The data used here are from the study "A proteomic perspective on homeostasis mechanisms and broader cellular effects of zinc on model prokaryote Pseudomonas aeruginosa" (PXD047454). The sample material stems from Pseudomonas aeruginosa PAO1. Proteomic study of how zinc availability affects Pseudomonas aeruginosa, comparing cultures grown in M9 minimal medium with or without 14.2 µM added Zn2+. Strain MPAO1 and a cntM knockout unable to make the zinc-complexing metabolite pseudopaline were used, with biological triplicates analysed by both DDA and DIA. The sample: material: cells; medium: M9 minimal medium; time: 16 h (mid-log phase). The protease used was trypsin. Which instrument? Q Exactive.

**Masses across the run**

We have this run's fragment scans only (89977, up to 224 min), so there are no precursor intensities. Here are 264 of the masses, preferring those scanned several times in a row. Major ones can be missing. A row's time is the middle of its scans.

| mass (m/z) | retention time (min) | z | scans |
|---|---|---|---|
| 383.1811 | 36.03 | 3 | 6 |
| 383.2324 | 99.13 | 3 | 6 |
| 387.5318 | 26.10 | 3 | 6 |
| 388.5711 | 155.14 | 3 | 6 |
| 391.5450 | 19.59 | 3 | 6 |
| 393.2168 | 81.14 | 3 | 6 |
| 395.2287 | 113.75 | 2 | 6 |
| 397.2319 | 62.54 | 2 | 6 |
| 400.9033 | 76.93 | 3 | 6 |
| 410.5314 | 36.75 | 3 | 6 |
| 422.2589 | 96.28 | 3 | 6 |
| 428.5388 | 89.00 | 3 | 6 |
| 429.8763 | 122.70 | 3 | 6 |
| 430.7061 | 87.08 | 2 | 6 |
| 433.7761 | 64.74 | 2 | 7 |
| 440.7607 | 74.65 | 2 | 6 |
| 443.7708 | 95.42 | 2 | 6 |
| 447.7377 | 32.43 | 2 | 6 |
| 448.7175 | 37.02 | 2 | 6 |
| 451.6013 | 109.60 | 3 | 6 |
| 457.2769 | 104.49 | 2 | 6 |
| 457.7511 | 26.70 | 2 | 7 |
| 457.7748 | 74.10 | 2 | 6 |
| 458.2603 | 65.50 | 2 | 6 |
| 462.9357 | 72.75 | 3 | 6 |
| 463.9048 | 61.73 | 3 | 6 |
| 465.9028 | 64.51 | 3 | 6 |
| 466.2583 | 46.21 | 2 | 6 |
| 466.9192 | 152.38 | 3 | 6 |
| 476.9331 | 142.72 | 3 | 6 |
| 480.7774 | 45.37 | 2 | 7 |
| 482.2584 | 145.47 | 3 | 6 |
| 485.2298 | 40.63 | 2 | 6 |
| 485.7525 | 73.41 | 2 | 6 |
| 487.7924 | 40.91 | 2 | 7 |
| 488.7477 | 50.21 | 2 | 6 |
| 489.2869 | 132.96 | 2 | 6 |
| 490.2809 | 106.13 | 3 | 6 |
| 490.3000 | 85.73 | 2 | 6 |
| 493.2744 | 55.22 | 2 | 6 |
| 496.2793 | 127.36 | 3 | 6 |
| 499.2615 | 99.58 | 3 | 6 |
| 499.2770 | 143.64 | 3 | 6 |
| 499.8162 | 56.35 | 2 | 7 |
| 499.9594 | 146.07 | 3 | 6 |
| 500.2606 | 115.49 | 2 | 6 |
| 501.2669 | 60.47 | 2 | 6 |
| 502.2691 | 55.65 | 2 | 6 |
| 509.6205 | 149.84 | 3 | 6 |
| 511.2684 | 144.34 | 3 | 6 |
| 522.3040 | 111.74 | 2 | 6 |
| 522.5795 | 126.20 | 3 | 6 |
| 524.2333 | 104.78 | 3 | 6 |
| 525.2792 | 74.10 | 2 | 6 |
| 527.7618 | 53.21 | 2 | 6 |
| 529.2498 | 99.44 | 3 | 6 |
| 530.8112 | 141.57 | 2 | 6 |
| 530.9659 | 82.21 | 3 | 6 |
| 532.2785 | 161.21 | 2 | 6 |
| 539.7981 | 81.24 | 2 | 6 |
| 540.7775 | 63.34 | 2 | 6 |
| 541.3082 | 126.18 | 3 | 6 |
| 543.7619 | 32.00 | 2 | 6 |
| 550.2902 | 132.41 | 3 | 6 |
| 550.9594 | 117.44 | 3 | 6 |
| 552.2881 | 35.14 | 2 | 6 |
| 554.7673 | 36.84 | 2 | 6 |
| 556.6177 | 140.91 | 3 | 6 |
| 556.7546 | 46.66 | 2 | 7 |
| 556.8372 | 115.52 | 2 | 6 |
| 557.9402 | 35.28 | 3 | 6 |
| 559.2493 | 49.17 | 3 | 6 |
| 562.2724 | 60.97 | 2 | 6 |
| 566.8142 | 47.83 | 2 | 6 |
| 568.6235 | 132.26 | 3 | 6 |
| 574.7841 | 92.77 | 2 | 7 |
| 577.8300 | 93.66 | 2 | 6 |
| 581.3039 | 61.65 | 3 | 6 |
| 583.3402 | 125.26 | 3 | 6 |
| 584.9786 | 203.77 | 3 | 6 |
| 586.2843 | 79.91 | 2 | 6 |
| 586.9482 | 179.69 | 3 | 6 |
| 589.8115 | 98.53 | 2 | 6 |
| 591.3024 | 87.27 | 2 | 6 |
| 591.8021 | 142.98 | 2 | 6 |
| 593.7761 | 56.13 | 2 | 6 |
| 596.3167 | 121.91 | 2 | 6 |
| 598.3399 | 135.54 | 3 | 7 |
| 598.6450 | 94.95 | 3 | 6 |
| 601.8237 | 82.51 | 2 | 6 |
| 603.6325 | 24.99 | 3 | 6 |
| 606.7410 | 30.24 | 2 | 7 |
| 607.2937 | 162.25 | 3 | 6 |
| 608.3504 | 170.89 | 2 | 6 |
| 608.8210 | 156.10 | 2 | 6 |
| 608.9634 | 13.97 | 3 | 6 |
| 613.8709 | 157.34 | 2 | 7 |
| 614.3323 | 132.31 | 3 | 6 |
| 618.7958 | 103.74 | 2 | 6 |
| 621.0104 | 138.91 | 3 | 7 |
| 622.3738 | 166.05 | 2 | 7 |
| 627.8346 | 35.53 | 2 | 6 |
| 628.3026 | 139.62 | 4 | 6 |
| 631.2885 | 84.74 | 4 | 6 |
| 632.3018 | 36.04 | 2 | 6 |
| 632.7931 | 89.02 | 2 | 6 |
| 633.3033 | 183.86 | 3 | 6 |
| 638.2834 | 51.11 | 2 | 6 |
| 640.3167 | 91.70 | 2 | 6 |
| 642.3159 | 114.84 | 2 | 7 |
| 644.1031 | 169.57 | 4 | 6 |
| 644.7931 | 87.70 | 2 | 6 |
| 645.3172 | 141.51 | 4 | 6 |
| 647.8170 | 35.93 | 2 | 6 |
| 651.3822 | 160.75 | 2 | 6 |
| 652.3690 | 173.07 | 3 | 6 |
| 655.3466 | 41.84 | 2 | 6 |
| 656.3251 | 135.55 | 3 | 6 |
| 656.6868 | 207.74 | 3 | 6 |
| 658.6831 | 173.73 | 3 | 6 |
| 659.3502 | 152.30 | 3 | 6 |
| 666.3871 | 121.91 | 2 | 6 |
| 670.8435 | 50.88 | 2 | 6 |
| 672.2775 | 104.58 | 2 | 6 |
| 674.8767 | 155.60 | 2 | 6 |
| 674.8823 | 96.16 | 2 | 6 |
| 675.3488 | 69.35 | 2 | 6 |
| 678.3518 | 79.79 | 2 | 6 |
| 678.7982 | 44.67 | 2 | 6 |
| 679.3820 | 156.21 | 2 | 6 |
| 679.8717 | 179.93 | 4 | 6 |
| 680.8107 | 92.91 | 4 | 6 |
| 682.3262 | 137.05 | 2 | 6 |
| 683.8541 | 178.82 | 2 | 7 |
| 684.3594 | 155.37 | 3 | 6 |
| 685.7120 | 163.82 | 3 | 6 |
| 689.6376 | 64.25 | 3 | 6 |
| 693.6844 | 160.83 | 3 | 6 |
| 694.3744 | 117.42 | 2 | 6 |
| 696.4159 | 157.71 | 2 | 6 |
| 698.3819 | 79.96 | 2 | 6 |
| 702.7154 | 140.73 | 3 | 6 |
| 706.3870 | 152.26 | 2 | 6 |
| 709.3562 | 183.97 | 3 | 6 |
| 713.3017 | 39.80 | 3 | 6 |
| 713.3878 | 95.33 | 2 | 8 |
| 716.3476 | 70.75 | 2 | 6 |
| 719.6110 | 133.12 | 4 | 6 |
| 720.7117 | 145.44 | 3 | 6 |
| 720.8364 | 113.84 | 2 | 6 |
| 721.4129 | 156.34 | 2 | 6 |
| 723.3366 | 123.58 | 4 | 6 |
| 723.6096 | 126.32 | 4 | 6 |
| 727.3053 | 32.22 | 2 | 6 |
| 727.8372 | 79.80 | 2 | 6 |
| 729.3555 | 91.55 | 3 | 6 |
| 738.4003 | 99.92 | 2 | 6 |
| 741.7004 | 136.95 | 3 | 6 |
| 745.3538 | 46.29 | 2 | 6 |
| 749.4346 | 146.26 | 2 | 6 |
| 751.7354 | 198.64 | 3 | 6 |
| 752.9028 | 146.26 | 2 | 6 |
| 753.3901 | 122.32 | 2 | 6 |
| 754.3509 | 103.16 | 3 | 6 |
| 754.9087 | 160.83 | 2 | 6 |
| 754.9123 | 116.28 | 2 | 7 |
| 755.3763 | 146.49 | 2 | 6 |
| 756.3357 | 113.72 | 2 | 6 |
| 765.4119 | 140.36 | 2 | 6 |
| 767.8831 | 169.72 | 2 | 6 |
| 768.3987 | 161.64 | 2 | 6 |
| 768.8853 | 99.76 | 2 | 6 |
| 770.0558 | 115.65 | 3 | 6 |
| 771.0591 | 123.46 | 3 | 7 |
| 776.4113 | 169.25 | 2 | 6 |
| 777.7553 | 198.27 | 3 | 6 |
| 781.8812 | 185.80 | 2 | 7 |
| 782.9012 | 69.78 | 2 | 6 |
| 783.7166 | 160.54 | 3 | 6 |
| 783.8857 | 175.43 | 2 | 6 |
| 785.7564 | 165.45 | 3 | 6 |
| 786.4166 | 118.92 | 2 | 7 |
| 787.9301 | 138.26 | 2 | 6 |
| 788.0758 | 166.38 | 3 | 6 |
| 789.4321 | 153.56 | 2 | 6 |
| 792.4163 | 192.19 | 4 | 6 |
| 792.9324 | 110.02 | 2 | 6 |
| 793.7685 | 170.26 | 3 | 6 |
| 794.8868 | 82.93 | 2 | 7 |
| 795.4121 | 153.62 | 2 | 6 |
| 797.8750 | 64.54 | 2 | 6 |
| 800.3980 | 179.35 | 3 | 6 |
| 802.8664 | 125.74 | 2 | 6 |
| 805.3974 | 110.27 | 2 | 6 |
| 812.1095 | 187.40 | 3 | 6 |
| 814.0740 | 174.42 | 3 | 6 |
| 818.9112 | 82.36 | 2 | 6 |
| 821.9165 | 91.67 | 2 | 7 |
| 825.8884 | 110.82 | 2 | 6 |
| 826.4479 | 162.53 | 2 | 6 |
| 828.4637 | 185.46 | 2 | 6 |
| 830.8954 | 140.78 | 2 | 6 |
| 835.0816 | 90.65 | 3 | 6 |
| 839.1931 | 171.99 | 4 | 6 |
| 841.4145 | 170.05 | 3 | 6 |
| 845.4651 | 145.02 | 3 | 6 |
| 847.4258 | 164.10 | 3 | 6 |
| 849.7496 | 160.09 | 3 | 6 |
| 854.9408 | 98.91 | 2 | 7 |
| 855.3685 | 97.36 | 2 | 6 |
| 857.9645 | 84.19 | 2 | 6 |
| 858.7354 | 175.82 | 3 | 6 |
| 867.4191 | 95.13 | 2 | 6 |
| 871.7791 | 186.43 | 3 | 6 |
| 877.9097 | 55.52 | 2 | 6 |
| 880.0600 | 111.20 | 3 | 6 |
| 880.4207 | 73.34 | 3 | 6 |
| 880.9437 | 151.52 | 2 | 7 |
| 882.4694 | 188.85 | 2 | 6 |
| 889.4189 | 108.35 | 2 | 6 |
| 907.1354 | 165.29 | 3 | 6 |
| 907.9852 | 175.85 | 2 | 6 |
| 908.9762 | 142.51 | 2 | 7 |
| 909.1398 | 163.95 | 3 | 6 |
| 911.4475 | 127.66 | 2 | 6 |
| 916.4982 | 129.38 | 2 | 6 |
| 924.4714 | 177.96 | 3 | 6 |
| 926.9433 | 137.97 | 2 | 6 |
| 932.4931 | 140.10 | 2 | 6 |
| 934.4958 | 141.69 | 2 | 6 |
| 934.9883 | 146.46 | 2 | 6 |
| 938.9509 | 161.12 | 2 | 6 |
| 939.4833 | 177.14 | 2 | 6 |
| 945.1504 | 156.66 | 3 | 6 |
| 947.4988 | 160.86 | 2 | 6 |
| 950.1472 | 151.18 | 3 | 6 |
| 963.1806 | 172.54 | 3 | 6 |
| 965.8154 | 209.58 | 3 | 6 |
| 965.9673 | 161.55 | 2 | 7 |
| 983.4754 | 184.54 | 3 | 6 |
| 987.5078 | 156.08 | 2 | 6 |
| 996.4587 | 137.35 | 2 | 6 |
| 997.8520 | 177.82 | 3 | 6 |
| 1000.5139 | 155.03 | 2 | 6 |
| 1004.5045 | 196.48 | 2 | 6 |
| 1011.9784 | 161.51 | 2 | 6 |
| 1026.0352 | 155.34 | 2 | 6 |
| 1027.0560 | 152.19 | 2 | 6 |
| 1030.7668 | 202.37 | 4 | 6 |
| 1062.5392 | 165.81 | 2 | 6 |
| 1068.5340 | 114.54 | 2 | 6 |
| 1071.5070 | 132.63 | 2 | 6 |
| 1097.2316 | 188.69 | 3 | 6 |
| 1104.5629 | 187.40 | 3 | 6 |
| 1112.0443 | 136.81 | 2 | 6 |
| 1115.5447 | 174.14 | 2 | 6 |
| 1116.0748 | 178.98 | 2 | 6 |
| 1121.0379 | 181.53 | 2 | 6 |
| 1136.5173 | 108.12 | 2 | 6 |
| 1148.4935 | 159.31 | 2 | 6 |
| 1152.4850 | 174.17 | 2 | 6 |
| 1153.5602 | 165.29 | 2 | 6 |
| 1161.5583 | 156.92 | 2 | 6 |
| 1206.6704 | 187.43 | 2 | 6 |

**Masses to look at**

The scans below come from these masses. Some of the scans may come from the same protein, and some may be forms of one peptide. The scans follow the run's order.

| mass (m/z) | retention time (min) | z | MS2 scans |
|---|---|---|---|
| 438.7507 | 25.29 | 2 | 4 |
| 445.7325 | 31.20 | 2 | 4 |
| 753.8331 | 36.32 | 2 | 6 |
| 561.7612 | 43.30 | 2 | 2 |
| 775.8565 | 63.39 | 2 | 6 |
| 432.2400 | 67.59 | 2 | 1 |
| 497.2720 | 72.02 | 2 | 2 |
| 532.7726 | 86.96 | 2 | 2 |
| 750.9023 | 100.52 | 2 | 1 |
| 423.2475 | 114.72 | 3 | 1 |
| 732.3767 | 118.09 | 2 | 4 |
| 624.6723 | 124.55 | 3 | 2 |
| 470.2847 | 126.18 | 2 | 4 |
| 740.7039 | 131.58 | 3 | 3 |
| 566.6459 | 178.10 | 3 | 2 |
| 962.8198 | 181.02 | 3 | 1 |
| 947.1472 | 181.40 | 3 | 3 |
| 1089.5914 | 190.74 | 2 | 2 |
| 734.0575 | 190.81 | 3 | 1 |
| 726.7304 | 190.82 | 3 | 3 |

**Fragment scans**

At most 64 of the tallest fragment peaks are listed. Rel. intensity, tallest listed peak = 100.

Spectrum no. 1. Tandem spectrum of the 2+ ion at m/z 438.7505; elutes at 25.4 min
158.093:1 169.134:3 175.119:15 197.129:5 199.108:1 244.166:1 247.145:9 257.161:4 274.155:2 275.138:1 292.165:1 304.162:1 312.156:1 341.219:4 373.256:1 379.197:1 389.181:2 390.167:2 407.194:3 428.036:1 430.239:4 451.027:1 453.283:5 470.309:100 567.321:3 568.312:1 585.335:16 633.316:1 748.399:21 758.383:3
Candidate peptides:
- KYDPVVR	near certain, 99%
Ions assigned:
ion	m/z
y1-17	158.093
int. PV-28	169.134
y1	175.119
int. PV	197.129
y2-17	257.161
b2-18	274.155
b2-17	275.138
b2	292.165
int. DPV	312.156
y3	373.256
a3	379.197
b3-18	389.181
b3-17	390.167
b3	407.194
prec-17^2	430.239
y4-17	453.283
y4	470.309
y5-18	567.321
y5-17	568.312
y5	585.335
y6	748.399

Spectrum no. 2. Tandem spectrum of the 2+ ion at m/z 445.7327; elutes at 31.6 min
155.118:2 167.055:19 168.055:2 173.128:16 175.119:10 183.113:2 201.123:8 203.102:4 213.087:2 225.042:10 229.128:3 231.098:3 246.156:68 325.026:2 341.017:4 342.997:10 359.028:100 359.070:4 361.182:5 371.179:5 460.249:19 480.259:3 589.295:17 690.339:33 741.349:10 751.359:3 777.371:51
Candidate peptides:
- ISTEVDAR	near certain, 99%
Ions assigned:
ion	m/z
a2	173.128
y1	175.119
b2-18	183.113
b2	201.123
int. TE-28	203.102
int. TE-18	213.087
y2-17	229.128
int. TE	231.098
y2	246.156
y3	361.182
y4	460.249
y5	589.295
y6	690.339
y7	777.371

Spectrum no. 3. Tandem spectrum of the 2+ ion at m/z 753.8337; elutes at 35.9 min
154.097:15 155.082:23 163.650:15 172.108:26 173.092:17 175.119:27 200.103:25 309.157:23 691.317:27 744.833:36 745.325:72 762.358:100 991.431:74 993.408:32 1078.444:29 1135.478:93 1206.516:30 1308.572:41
Candidate peptides:
- QATAGSGGDAGLAC(+57.02)DR	near certain, 99%
Ions assigned:
ion	m/z
int. AT-18	155.082
a2	172.108
int. AT	173.092
y1	175.119
b2	200.103
y6	691.317
prec-18^2	744.833
y7	762.358
y10	991.431
y11	1078.444
y12	1135.478
y13	1206.516

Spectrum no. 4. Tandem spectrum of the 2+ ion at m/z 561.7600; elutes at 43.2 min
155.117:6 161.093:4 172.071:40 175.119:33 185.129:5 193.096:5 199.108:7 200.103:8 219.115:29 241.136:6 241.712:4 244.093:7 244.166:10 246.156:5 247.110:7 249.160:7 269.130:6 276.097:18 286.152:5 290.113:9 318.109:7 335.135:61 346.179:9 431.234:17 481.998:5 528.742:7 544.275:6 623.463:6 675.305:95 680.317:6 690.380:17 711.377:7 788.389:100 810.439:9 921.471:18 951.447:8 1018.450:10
Candidate peptides:
- NGYLDEQQR	near certain, 99%
Ions assigned:
ion	m/z
b2	172.071
y1	175.119
y2-17	286.152
b3-17	318.109
b3	335.135
y3	431.234
y5	675.305
y6	788.389
y7	951.447

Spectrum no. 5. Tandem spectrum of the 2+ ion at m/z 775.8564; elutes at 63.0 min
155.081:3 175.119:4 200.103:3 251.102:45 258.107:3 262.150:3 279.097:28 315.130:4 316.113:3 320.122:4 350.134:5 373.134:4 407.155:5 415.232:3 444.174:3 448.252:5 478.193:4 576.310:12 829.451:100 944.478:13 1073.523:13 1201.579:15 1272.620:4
Candidate peptides:
- DYAGAEDPGVQSVSR	near certain, 99%
Ions assigned:
ion	m/z
int. PG	155.081
y1	175.119
int. AGA	200.103
a2	251.102
int. GAE	258.107
y2	262.150
b2	279.097
int. AED	316.113
b3	350.134
int. GAED	373.134
b4	407.155
y8^2	415.232
y4	448.252
b5	478.193
y5	576.310
y8	829.451
y9	944.478
y10	1073.523
y12	1201.579
y13	1272.620

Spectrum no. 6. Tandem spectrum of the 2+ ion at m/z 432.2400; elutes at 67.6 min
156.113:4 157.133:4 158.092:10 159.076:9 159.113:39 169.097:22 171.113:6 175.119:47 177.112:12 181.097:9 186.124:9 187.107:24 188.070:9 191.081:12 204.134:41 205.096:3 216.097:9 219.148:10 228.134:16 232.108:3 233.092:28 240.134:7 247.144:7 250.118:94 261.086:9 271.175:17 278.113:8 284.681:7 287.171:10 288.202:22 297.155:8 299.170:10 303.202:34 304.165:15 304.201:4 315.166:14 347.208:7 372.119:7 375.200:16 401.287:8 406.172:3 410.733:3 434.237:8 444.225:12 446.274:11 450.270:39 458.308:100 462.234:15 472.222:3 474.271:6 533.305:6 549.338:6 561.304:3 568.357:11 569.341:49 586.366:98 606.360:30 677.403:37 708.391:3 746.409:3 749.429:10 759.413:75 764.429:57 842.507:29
Candidate peptides:
- NYQGILR	near certain, 99%
Ions assigned:
ion	m/z
y1-17	158.092
y1	175.119
a2	250.118
b2-17	261.086
y2-17	271.175
b2	278.113
y2	288.202
int. QGI	299.170
y3	401.287
b3	406.172
y4	458.308
int. YQGI	462.234
y5-17	569.341
y5	586.366
y6	749.429
Looks chimeric with: VSAGVFVGK, charge 2, m/z 432.25; its peaks: b2 187.107, y2 204.134, y3 303.202, b4 315.166, y4 450.270, y5 549.338, b6 561.304, y6 606.360, y8 764.429

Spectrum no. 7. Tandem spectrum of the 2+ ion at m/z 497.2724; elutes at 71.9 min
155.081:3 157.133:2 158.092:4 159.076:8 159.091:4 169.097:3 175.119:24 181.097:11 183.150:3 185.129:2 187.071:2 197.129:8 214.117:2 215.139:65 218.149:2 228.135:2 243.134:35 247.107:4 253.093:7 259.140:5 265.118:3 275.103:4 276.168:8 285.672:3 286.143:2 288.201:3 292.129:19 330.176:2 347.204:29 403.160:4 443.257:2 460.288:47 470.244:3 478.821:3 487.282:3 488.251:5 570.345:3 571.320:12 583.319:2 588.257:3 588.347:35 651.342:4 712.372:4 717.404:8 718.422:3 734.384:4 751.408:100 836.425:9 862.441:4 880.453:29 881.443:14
Candidate peptides:
- LEYQLATR	near certain, 99%
Ions assigned:
ion	m/z
int. LA-28	157.133
y1-17	158.092
y1	175.119
int. LA	185.129
a2	215.139
b2	243.134
y2-17	259.140
y2	276.168
y5-18^2	285.672
int. YQ	292.129
y3-17	330.176
y3	347.204
y4-17	443.257
y4	460.288
y5-17	571.320
y5	588.347
y6-17	734.384
y6	751.408
y7-18	862.441
y7	880.453

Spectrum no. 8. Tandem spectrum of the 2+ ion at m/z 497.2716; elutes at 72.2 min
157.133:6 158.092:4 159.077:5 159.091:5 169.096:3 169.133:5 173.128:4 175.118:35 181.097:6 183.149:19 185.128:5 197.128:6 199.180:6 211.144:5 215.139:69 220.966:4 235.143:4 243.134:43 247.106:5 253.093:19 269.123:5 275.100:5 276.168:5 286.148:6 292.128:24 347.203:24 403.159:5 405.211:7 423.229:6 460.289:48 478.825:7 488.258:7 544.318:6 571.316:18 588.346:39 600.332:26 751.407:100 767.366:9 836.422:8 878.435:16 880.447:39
The same precursor as scan 7 and at about the same time. The peaks in common include scan 7's b2, y1, y2, y3, y4, y5, y6 and y7.
Candidate peptides:
- LEYQLATR	near certain, 99%
Ions assigned:
ion	m/z
int. LA-28	157.133
y1-17	158.092
y1	175.118
int. LA	185.128
a2	215.139
b2	243.134
y2	276.168
int. YQ	292.128
y3	347.203
int. YQL	405.211
y4	460.289
y5-17	571.316
y5	588.346
y6	751.407
y7	880.447

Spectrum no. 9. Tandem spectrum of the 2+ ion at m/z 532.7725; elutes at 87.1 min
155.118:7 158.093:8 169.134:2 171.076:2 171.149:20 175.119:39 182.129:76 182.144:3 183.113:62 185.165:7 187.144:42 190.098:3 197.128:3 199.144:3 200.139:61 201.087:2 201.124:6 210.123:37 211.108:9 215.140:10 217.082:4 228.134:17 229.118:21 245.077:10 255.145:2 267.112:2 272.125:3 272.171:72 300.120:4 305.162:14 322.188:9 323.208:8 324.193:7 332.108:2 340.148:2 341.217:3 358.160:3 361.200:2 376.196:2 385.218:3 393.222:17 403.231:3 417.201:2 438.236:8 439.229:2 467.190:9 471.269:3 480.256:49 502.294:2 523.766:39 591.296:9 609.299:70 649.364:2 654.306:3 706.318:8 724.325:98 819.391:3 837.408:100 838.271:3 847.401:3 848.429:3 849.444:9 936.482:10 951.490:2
Candidate peptides:
- QVLDESAFR	near certain, 99%
Ions assigned:
ion	m/z
y1-17	158.093
y1	175.119
a2	200.139
int. LD-28	201.124
b2-18	210.123
b2-17	211.108
int. ES	217.082
b2	228.134
int. LD	229.118
int. DE	245.077
y2-17	305.162
y2	322.188
b3-18	323.208
b3-17	324.193
int. DES	332.108
int. LDE-18	340.148
b3	341.217
int. LDE	358.160
y3-17	376.196
y3	393.222
b4-18	438.236
y4	480.256
prec-18^2	523.766
y5	609.299
b6-18	654.306
y6-18	706.318
y6	724.325
y7-18	819.391
y7	837.408
y8	936.482

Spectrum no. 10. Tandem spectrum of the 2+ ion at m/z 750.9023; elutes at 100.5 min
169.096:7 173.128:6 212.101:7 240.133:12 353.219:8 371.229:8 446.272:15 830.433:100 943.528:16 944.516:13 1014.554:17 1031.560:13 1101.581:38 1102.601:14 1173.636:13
Candidate peptides:
- VGATASALPSAESLAR	very likely, 90%
Ions assigned:
ion	m/z
y4	446.272
y8	830.433
y9	943.528
y10	1014.554
y11	1101.581

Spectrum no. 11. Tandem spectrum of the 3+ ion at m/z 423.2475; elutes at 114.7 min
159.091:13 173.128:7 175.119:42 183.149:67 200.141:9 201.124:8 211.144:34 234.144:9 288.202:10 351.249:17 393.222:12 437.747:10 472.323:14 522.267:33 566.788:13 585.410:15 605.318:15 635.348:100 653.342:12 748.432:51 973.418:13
Candidate peptides: no reliable match

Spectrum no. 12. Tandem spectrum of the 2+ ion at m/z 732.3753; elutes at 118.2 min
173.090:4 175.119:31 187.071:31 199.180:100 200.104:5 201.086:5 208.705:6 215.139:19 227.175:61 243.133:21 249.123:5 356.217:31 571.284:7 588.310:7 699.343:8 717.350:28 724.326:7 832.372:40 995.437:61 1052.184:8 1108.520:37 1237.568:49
Candidate peptides:
- LIELYDEQGIDR	near certain, 99%
Ions assigned:
ion	m/z
y1	175.119
a2	199.180
int. IE-28	215.139
b2	227.175
int. IE	243.133
b3	356.217
y5-17	571.284
y5	588.310
y6-18	699.343
y6	717.350
y7	832.372
y8	995.437
y9	1108.520
y10	1237.568

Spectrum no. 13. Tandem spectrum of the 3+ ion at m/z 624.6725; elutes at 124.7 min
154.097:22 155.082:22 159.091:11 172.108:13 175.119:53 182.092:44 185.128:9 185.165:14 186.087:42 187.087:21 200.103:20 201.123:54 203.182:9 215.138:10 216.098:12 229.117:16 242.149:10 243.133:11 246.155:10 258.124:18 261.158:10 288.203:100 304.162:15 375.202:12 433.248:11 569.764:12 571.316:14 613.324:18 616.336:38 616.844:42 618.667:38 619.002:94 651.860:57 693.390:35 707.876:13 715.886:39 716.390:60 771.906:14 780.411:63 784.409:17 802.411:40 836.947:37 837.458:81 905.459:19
Candidate peptides:
- QALEQAGLRPDYLEIR	near certain, 99%
Ions assigned:
ion	m/z
a2	172.108
y1	175.119
b2-18	182.092
int. AL	185.128
b2	200.103
int. LE-28	215.138
int. AGL	242.149
int. LE	243.133
y2	288.203
y10^2	616.336
prec-18^3	618.667
prec-17^3	619.002
y11^2	651.860
y5	693.390
y12^2	715.886
y12^2 iso1	716.390
y13-17^2	771.906
y13^2	780.411
y14^2	836.947
y7	905.459

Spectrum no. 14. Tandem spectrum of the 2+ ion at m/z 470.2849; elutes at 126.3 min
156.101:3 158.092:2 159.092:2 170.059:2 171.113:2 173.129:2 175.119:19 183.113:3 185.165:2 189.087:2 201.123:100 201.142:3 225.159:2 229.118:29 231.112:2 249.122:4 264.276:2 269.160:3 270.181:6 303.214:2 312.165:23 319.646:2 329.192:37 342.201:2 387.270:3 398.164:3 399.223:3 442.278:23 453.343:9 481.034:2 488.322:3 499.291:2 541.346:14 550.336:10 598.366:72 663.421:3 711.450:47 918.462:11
Candidate peptides:
- DILGVIPGR	near certain, 99%
Ions assigned:
ion	m/z
y1-17	158.092
int. LG	171.113
y1	175.119
a2	201.123
b2	229.118
int. LGV	270.181
y3-17	312.165
y3	329.192
b3	342.201
b4	399.223
y4	442.278
y5	541.346
y6	598.366
y7	711.450

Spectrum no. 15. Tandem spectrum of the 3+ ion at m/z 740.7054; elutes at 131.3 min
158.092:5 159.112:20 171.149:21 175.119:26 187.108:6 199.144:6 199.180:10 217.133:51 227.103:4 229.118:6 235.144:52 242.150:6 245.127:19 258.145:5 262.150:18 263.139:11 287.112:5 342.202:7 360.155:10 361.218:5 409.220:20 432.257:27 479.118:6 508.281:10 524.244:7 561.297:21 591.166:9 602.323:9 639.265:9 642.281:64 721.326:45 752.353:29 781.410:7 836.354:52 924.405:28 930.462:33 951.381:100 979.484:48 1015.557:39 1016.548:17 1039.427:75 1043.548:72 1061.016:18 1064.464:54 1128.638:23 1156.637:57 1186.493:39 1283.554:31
Candidate peptides:
- VYIDRPEGILIDDC(+57.02)EAVSR	near certain, 99%
Ions assigned:
ion	m/z
y1-17	158.092
int. VS-28	159.112
y1	175.119
int. VS	187.108
int. PE	227.103
int. ID	229.118
a2	235.144
b2-18	245.127
int. AVS	258.145
y2	262.150
b2	263.139
int. LID	342.202
y3	361.218
y4	432.257
y5	561.297
y6	721.326
y7	836.354
b8	930.462
y8	951.381
y17^2	979.484
a9	1015.557
b9	1043.548
y18^2	1061.016
y9	1064.464
a10	1128.638
b10	1156.637

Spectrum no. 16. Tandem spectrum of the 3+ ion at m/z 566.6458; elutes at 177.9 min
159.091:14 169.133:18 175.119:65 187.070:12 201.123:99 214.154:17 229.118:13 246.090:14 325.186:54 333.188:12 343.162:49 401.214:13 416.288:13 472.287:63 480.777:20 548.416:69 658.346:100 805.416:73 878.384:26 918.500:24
Candidate peptides:
- DLNLPVQIFGEPTVR	near certain, 99%
Ions assigned:
ion	m/z
y1	175.119
int. GE	187.070
a2	201.123
b2	229.118
int. NLP	325.186
b3	343.162
y4	472.287
y6	658.346
y7	805.416
y8	918.500

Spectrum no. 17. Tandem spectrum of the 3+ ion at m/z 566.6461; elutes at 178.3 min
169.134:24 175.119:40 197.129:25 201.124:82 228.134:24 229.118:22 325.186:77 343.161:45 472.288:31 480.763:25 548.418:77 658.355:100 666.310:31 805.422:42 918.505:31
The same precursor as scan 16 and at about the same time. The peaks in common include that scan's b2, b3, y1, y4, y6, y7 and y8.
Candidate peptides:
- DLNLPVQIFGEPTVR	near certain, 99%
Ions assigned:
ion	m/z
int. PV-28	169.134
y1	175.119
int. PV	197.129
a2	201.124
y4-17^2	228.134
b2	229.118
int. NLP	325.186
b3	343.161
y4	472.288
y6	658.355
y7	805.422
y8	918.505

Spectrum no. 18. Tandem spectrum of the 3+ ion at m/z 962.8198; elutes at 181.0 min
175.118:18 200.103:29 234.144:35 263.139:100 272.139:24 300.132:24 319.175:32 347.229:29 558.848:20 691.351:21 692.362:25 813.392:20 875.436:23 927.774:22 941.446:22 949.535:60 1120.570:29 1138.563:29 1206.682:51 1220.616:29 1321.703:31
Candidate peptides: unknown

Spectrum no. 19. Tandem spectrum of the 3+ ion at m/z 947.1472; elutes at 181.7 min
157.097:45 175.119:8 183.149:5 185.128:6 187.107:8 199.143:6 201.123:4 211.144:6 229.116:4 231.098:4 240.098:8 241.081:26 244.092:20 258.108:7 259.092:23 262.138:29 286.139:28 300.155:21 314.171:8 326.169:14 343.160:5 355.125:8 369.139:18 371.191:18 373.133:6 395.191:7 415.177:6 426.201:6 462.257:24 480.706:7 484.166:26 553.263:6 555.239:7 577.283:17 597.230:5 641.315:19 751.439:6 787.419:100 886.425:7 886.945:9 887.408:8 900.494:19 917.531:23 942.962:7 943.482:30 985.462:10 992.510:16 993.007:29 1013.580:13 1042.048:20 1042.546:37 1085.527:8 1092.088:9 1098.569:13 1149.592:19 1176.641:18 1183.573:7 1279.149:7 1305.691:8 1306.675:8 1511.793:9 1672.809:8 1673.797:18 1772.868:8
Candidate peptides:
- GVEEQDVVVLVDDHEYLLPIDSIDK	near certain, 99%
Ions assigned:
ion	m/z
b2	157.097
int. LP-28	183.149
int. VV	199.143
int. SI	201.123
int. LP	211.144
int. VE	229.116
int. EE-28	231.098
int. EQ-18	240.098
int. EE-18	241.081
int. QD	244.092
int. EQ	258.108
int. EE	259.092
y2	262.138
b3	286.139
int. DVV	314.171
int. PID	326.169
int. QDV	343.160
int. EQD-18	355.125
int. EQD	373.133
b4	415.177
y4	462.257
y5	577.283
int. PIDSID	641.315
y7	787.419
y15^2	886.425
y8	900.494
y17^2	992.510
y17^2 iso1	993.007
y9	1013.580
y18^2	1042.048
y18^2 iso1	1042.546
b11-18	1149.592
y10	1176.641
y11	1305.691
y14	1672.809

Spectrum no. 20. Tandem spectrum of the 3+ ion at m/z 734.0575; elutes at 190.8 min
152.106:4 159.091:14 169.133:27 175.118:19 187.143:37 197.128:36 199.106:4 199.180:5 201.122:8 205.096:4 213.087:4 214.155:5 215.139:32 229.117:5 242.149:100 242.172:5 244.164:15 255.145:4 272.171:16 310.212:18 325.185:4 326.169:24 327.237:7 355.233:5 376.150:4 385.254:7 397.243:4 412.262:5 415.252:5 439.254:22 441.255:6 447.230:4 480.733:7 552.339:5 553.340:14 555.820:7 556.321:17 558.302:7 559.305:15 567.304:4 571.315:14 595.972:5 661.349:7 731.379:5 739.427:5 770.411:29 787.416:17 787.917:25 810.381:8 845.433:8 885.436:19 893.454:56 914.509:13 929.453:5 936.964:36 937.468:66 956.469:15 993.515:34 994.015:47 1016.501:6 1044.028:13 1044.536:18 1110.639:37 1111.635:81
Candidate peptides:
- LTISPDLLQQLADAQGELPR + a sodium ion in place of a proton (+21.982 Da) (site open)	very likely, 90%
Ions assigned:
ion	m/z
y1	175.118
a2	187.143
b2-18	197.128
b2	215.139
y2-17	255.145
y2	272.171
b3-18	310.212
int. LLQ	355.233
y3	385.254
b4-18	397.243
b4	415.252
y5	571.315
y7	770.411
y8	885.436
y16^2	893.454
y17^2	936.964
y17^2 iso1	937.468
y9	956.469
y18^2	993.515
y18^2 iso1	994.015
y19^2	1044.028
y19^2 iso1	1044.536

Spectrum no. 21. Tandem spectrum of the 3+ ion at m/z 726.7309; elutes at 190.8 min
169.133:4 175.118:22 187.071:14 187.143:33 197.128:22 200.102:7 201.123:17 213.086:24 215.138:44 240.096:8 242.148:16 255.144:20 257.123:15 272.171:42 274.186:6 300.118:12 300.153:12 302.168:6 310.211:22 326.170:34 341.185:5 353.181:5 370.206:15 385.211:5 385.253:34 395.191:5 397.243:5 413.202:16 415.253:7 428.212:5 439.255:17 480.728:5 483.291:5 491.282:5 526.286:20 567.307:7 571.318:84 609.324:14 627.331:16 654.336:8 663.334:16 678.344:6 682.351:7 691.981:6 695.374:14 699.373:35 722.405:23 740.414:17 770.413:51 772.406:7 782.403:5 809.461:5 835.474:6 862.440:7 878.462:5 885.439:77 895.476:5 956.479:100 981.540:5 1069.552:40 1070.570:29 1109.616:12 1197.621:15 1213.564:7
Against scan 20, this peptide measures about 21.98 Da lighter. The peaks in common include scan 20's b4, y1, y2, y3, y5, y7, y8 and y9.
Candidate peptides:
- LTISPDLLQQLADAQGELPR	near certain, 99%
Ions assigned:
ion	m/z
y1	175.118
int. AD	187.071
a2	187.143
b2-18	197.128
int. AQ	200.102
int. IS	201.123
int. PD	213.086
b2	215.138
int. LQ	242.148
y2-17	255.144
int. QQ	257.123
y2	272.171
int. SPD	300.118
int. LAD	300.153
int. TIS	302.168
b3-18	310.211
int. PDL	326.170
y6-18^2	341.185
int. LQQ	370.206
y3	385.253
b4-18	397.243
int. ISPD	413.202
b4	415.253
int. QLAD	428.212
int. PDLL	439.255
int. LLQQ	483.291
int. PDLLQ	567.307
y5	571.318
b6-18	609.324
b6	627.331
y12-18^2	654.336
y12^2	663.334
y6-17	682.351
int. PDLLQQ	695.374
y6	699.373
b7-18	722.405
b7	740.414
y7	770.413
y8	885.439
y9	956.479
y10	1069.552
b10	1109.616
y11	1197.621

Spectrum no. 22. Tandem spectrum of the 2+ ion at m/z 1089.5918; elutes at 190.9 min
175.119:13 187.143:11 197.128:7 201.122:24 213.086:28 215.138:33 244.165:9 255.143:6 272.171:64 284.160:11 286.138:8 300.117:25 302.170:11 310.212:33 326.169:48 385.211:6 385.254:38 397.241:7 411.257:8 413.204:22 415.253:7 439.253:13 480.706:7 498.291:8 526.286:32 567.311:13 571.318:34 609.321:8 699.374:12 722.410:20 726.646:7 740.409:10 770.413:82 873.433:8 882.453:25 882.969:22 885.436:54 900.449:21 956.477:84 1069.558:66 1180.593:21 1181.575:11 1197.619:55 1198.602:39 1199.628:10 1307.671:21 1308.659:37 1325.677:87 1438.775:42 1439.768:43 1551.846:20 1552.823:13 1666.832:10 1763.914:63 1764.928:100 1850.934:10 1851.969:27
Same neutral mass as scan 21, in a different charge state and at about the same time. Recurring here: scan 21's y3, y5, y6, y7, y8, y9, y10 and y11.
Candidate peptides:
- LTISPDLLQQLADAQGELPR	near certain, 99%
Ions assigned:
ion	m/z
y1	175.119
a2	187.143
b2-18	197.128
int. IS	201.122
int. PD	213.086
b2	215.138
y2-17	255.143
y2	272.171
int. TIS-18	284.160
int. SPD	300.117
int. TIS	302.170
b3-18	310.212
int. PDL	326.169
y3	385.254
b4-18	397.241
int. ISPD	413.204
b4	415.253
int. PDLL	439.253
int. PDLLQ	567.311
y5	571.318
b6-18	609.321
y6	699.374
b7-18	722.410
b7	740.409
y7	770.413
y16^2	882.453
y8	885.436
y9	956.477
y10	1069.558
y11-17	1180.593
y11	1197.619
y12-18	1307.671
y12-17	1308.659
y12	1325.677
y13	1438.775
y13 iso1	1439.768
y14	1551.846
y16	1763.914
y16 iso1	1764.928
y17	1850.934

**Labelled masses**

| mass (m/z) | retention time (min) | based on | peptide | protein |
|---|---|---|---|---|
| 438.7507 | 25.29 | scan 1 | KYDPVVR | rpmG |
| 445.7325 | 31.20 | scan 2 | ISTEVDAR | tal |
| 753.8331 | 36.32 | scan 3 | QATAGSGGDAGLAC(+57.02)DR | tal |
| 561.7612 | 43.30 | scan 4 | NGYLDEQQR | panC |
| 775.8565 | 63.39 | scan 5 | DYAGAEDPGVQSVSR | tal |
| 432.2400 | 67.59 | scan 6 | NYQGILR | rimP |
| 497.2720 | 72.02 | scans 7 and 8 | LEYQLATR | tal |
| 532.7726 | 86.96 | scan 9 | QVLDESAFR | tal |
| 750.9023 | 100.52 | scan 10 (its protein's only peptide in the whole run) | VGATASALPSAESLAR | Selenium metabolism membrane protein YedE/FdhT (Q9HXZ9) (rests on one peptide) |
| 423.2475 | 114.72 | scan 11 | unlabelled | - |
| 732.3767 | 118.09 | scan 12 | LIELYDEQGIDR | tal |
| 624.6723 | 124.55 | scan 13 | QALEQAGLRPDYLEIR | panC |
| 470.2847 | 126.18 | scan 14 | DILGVIPGR | tal |
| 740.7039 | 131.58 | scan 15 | VYIDRPEGILIDDC(+57.02)EAVSR | rimP |
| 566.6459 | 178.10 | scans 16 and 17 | DLNLPVQIFGEPTVR | panC |
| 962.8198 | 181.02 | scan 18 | unlabelled | - |
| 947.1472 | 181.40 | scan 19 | GVEEQDVVVLVDDHEYLLPIDSIDK | rimP |
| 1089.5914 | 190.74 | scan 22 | LTISPDLLQQLADAQGELPR | tal |
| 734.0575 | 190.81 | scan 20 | LTISPDLLQQLADAQGELPR plus a sodium ion in place of a proton (+21.982 Da), site not determined | tal |
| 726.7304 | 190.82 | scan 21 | LTISPDLLQQLADAQGELPR | tal |

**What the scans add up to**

- Scans 2, 3, 5, 7, 8, 9, 12, 14, 20, 21 and 22: 8 peptides of Transaldolase (tal, Q9I047). These scans cover residues 54-69, 77-93, 108-119, 186-200, 234-253, 264-272 and 299-306 of its 307 residues.
- Scans 4, 13, 16 and 17: 3 peptides of Pantothenate synthetase (panC, Q9HV69). These scans cover residues 165-179, 190-198 and 231-246 of its 283 residues.
- Scans 6, 15 and 19: 3 peptides of Ribosome maturation factor RimP (rimP, Q9HV53). These scans cover residues 39-57 and 113-144 of its 152 residues.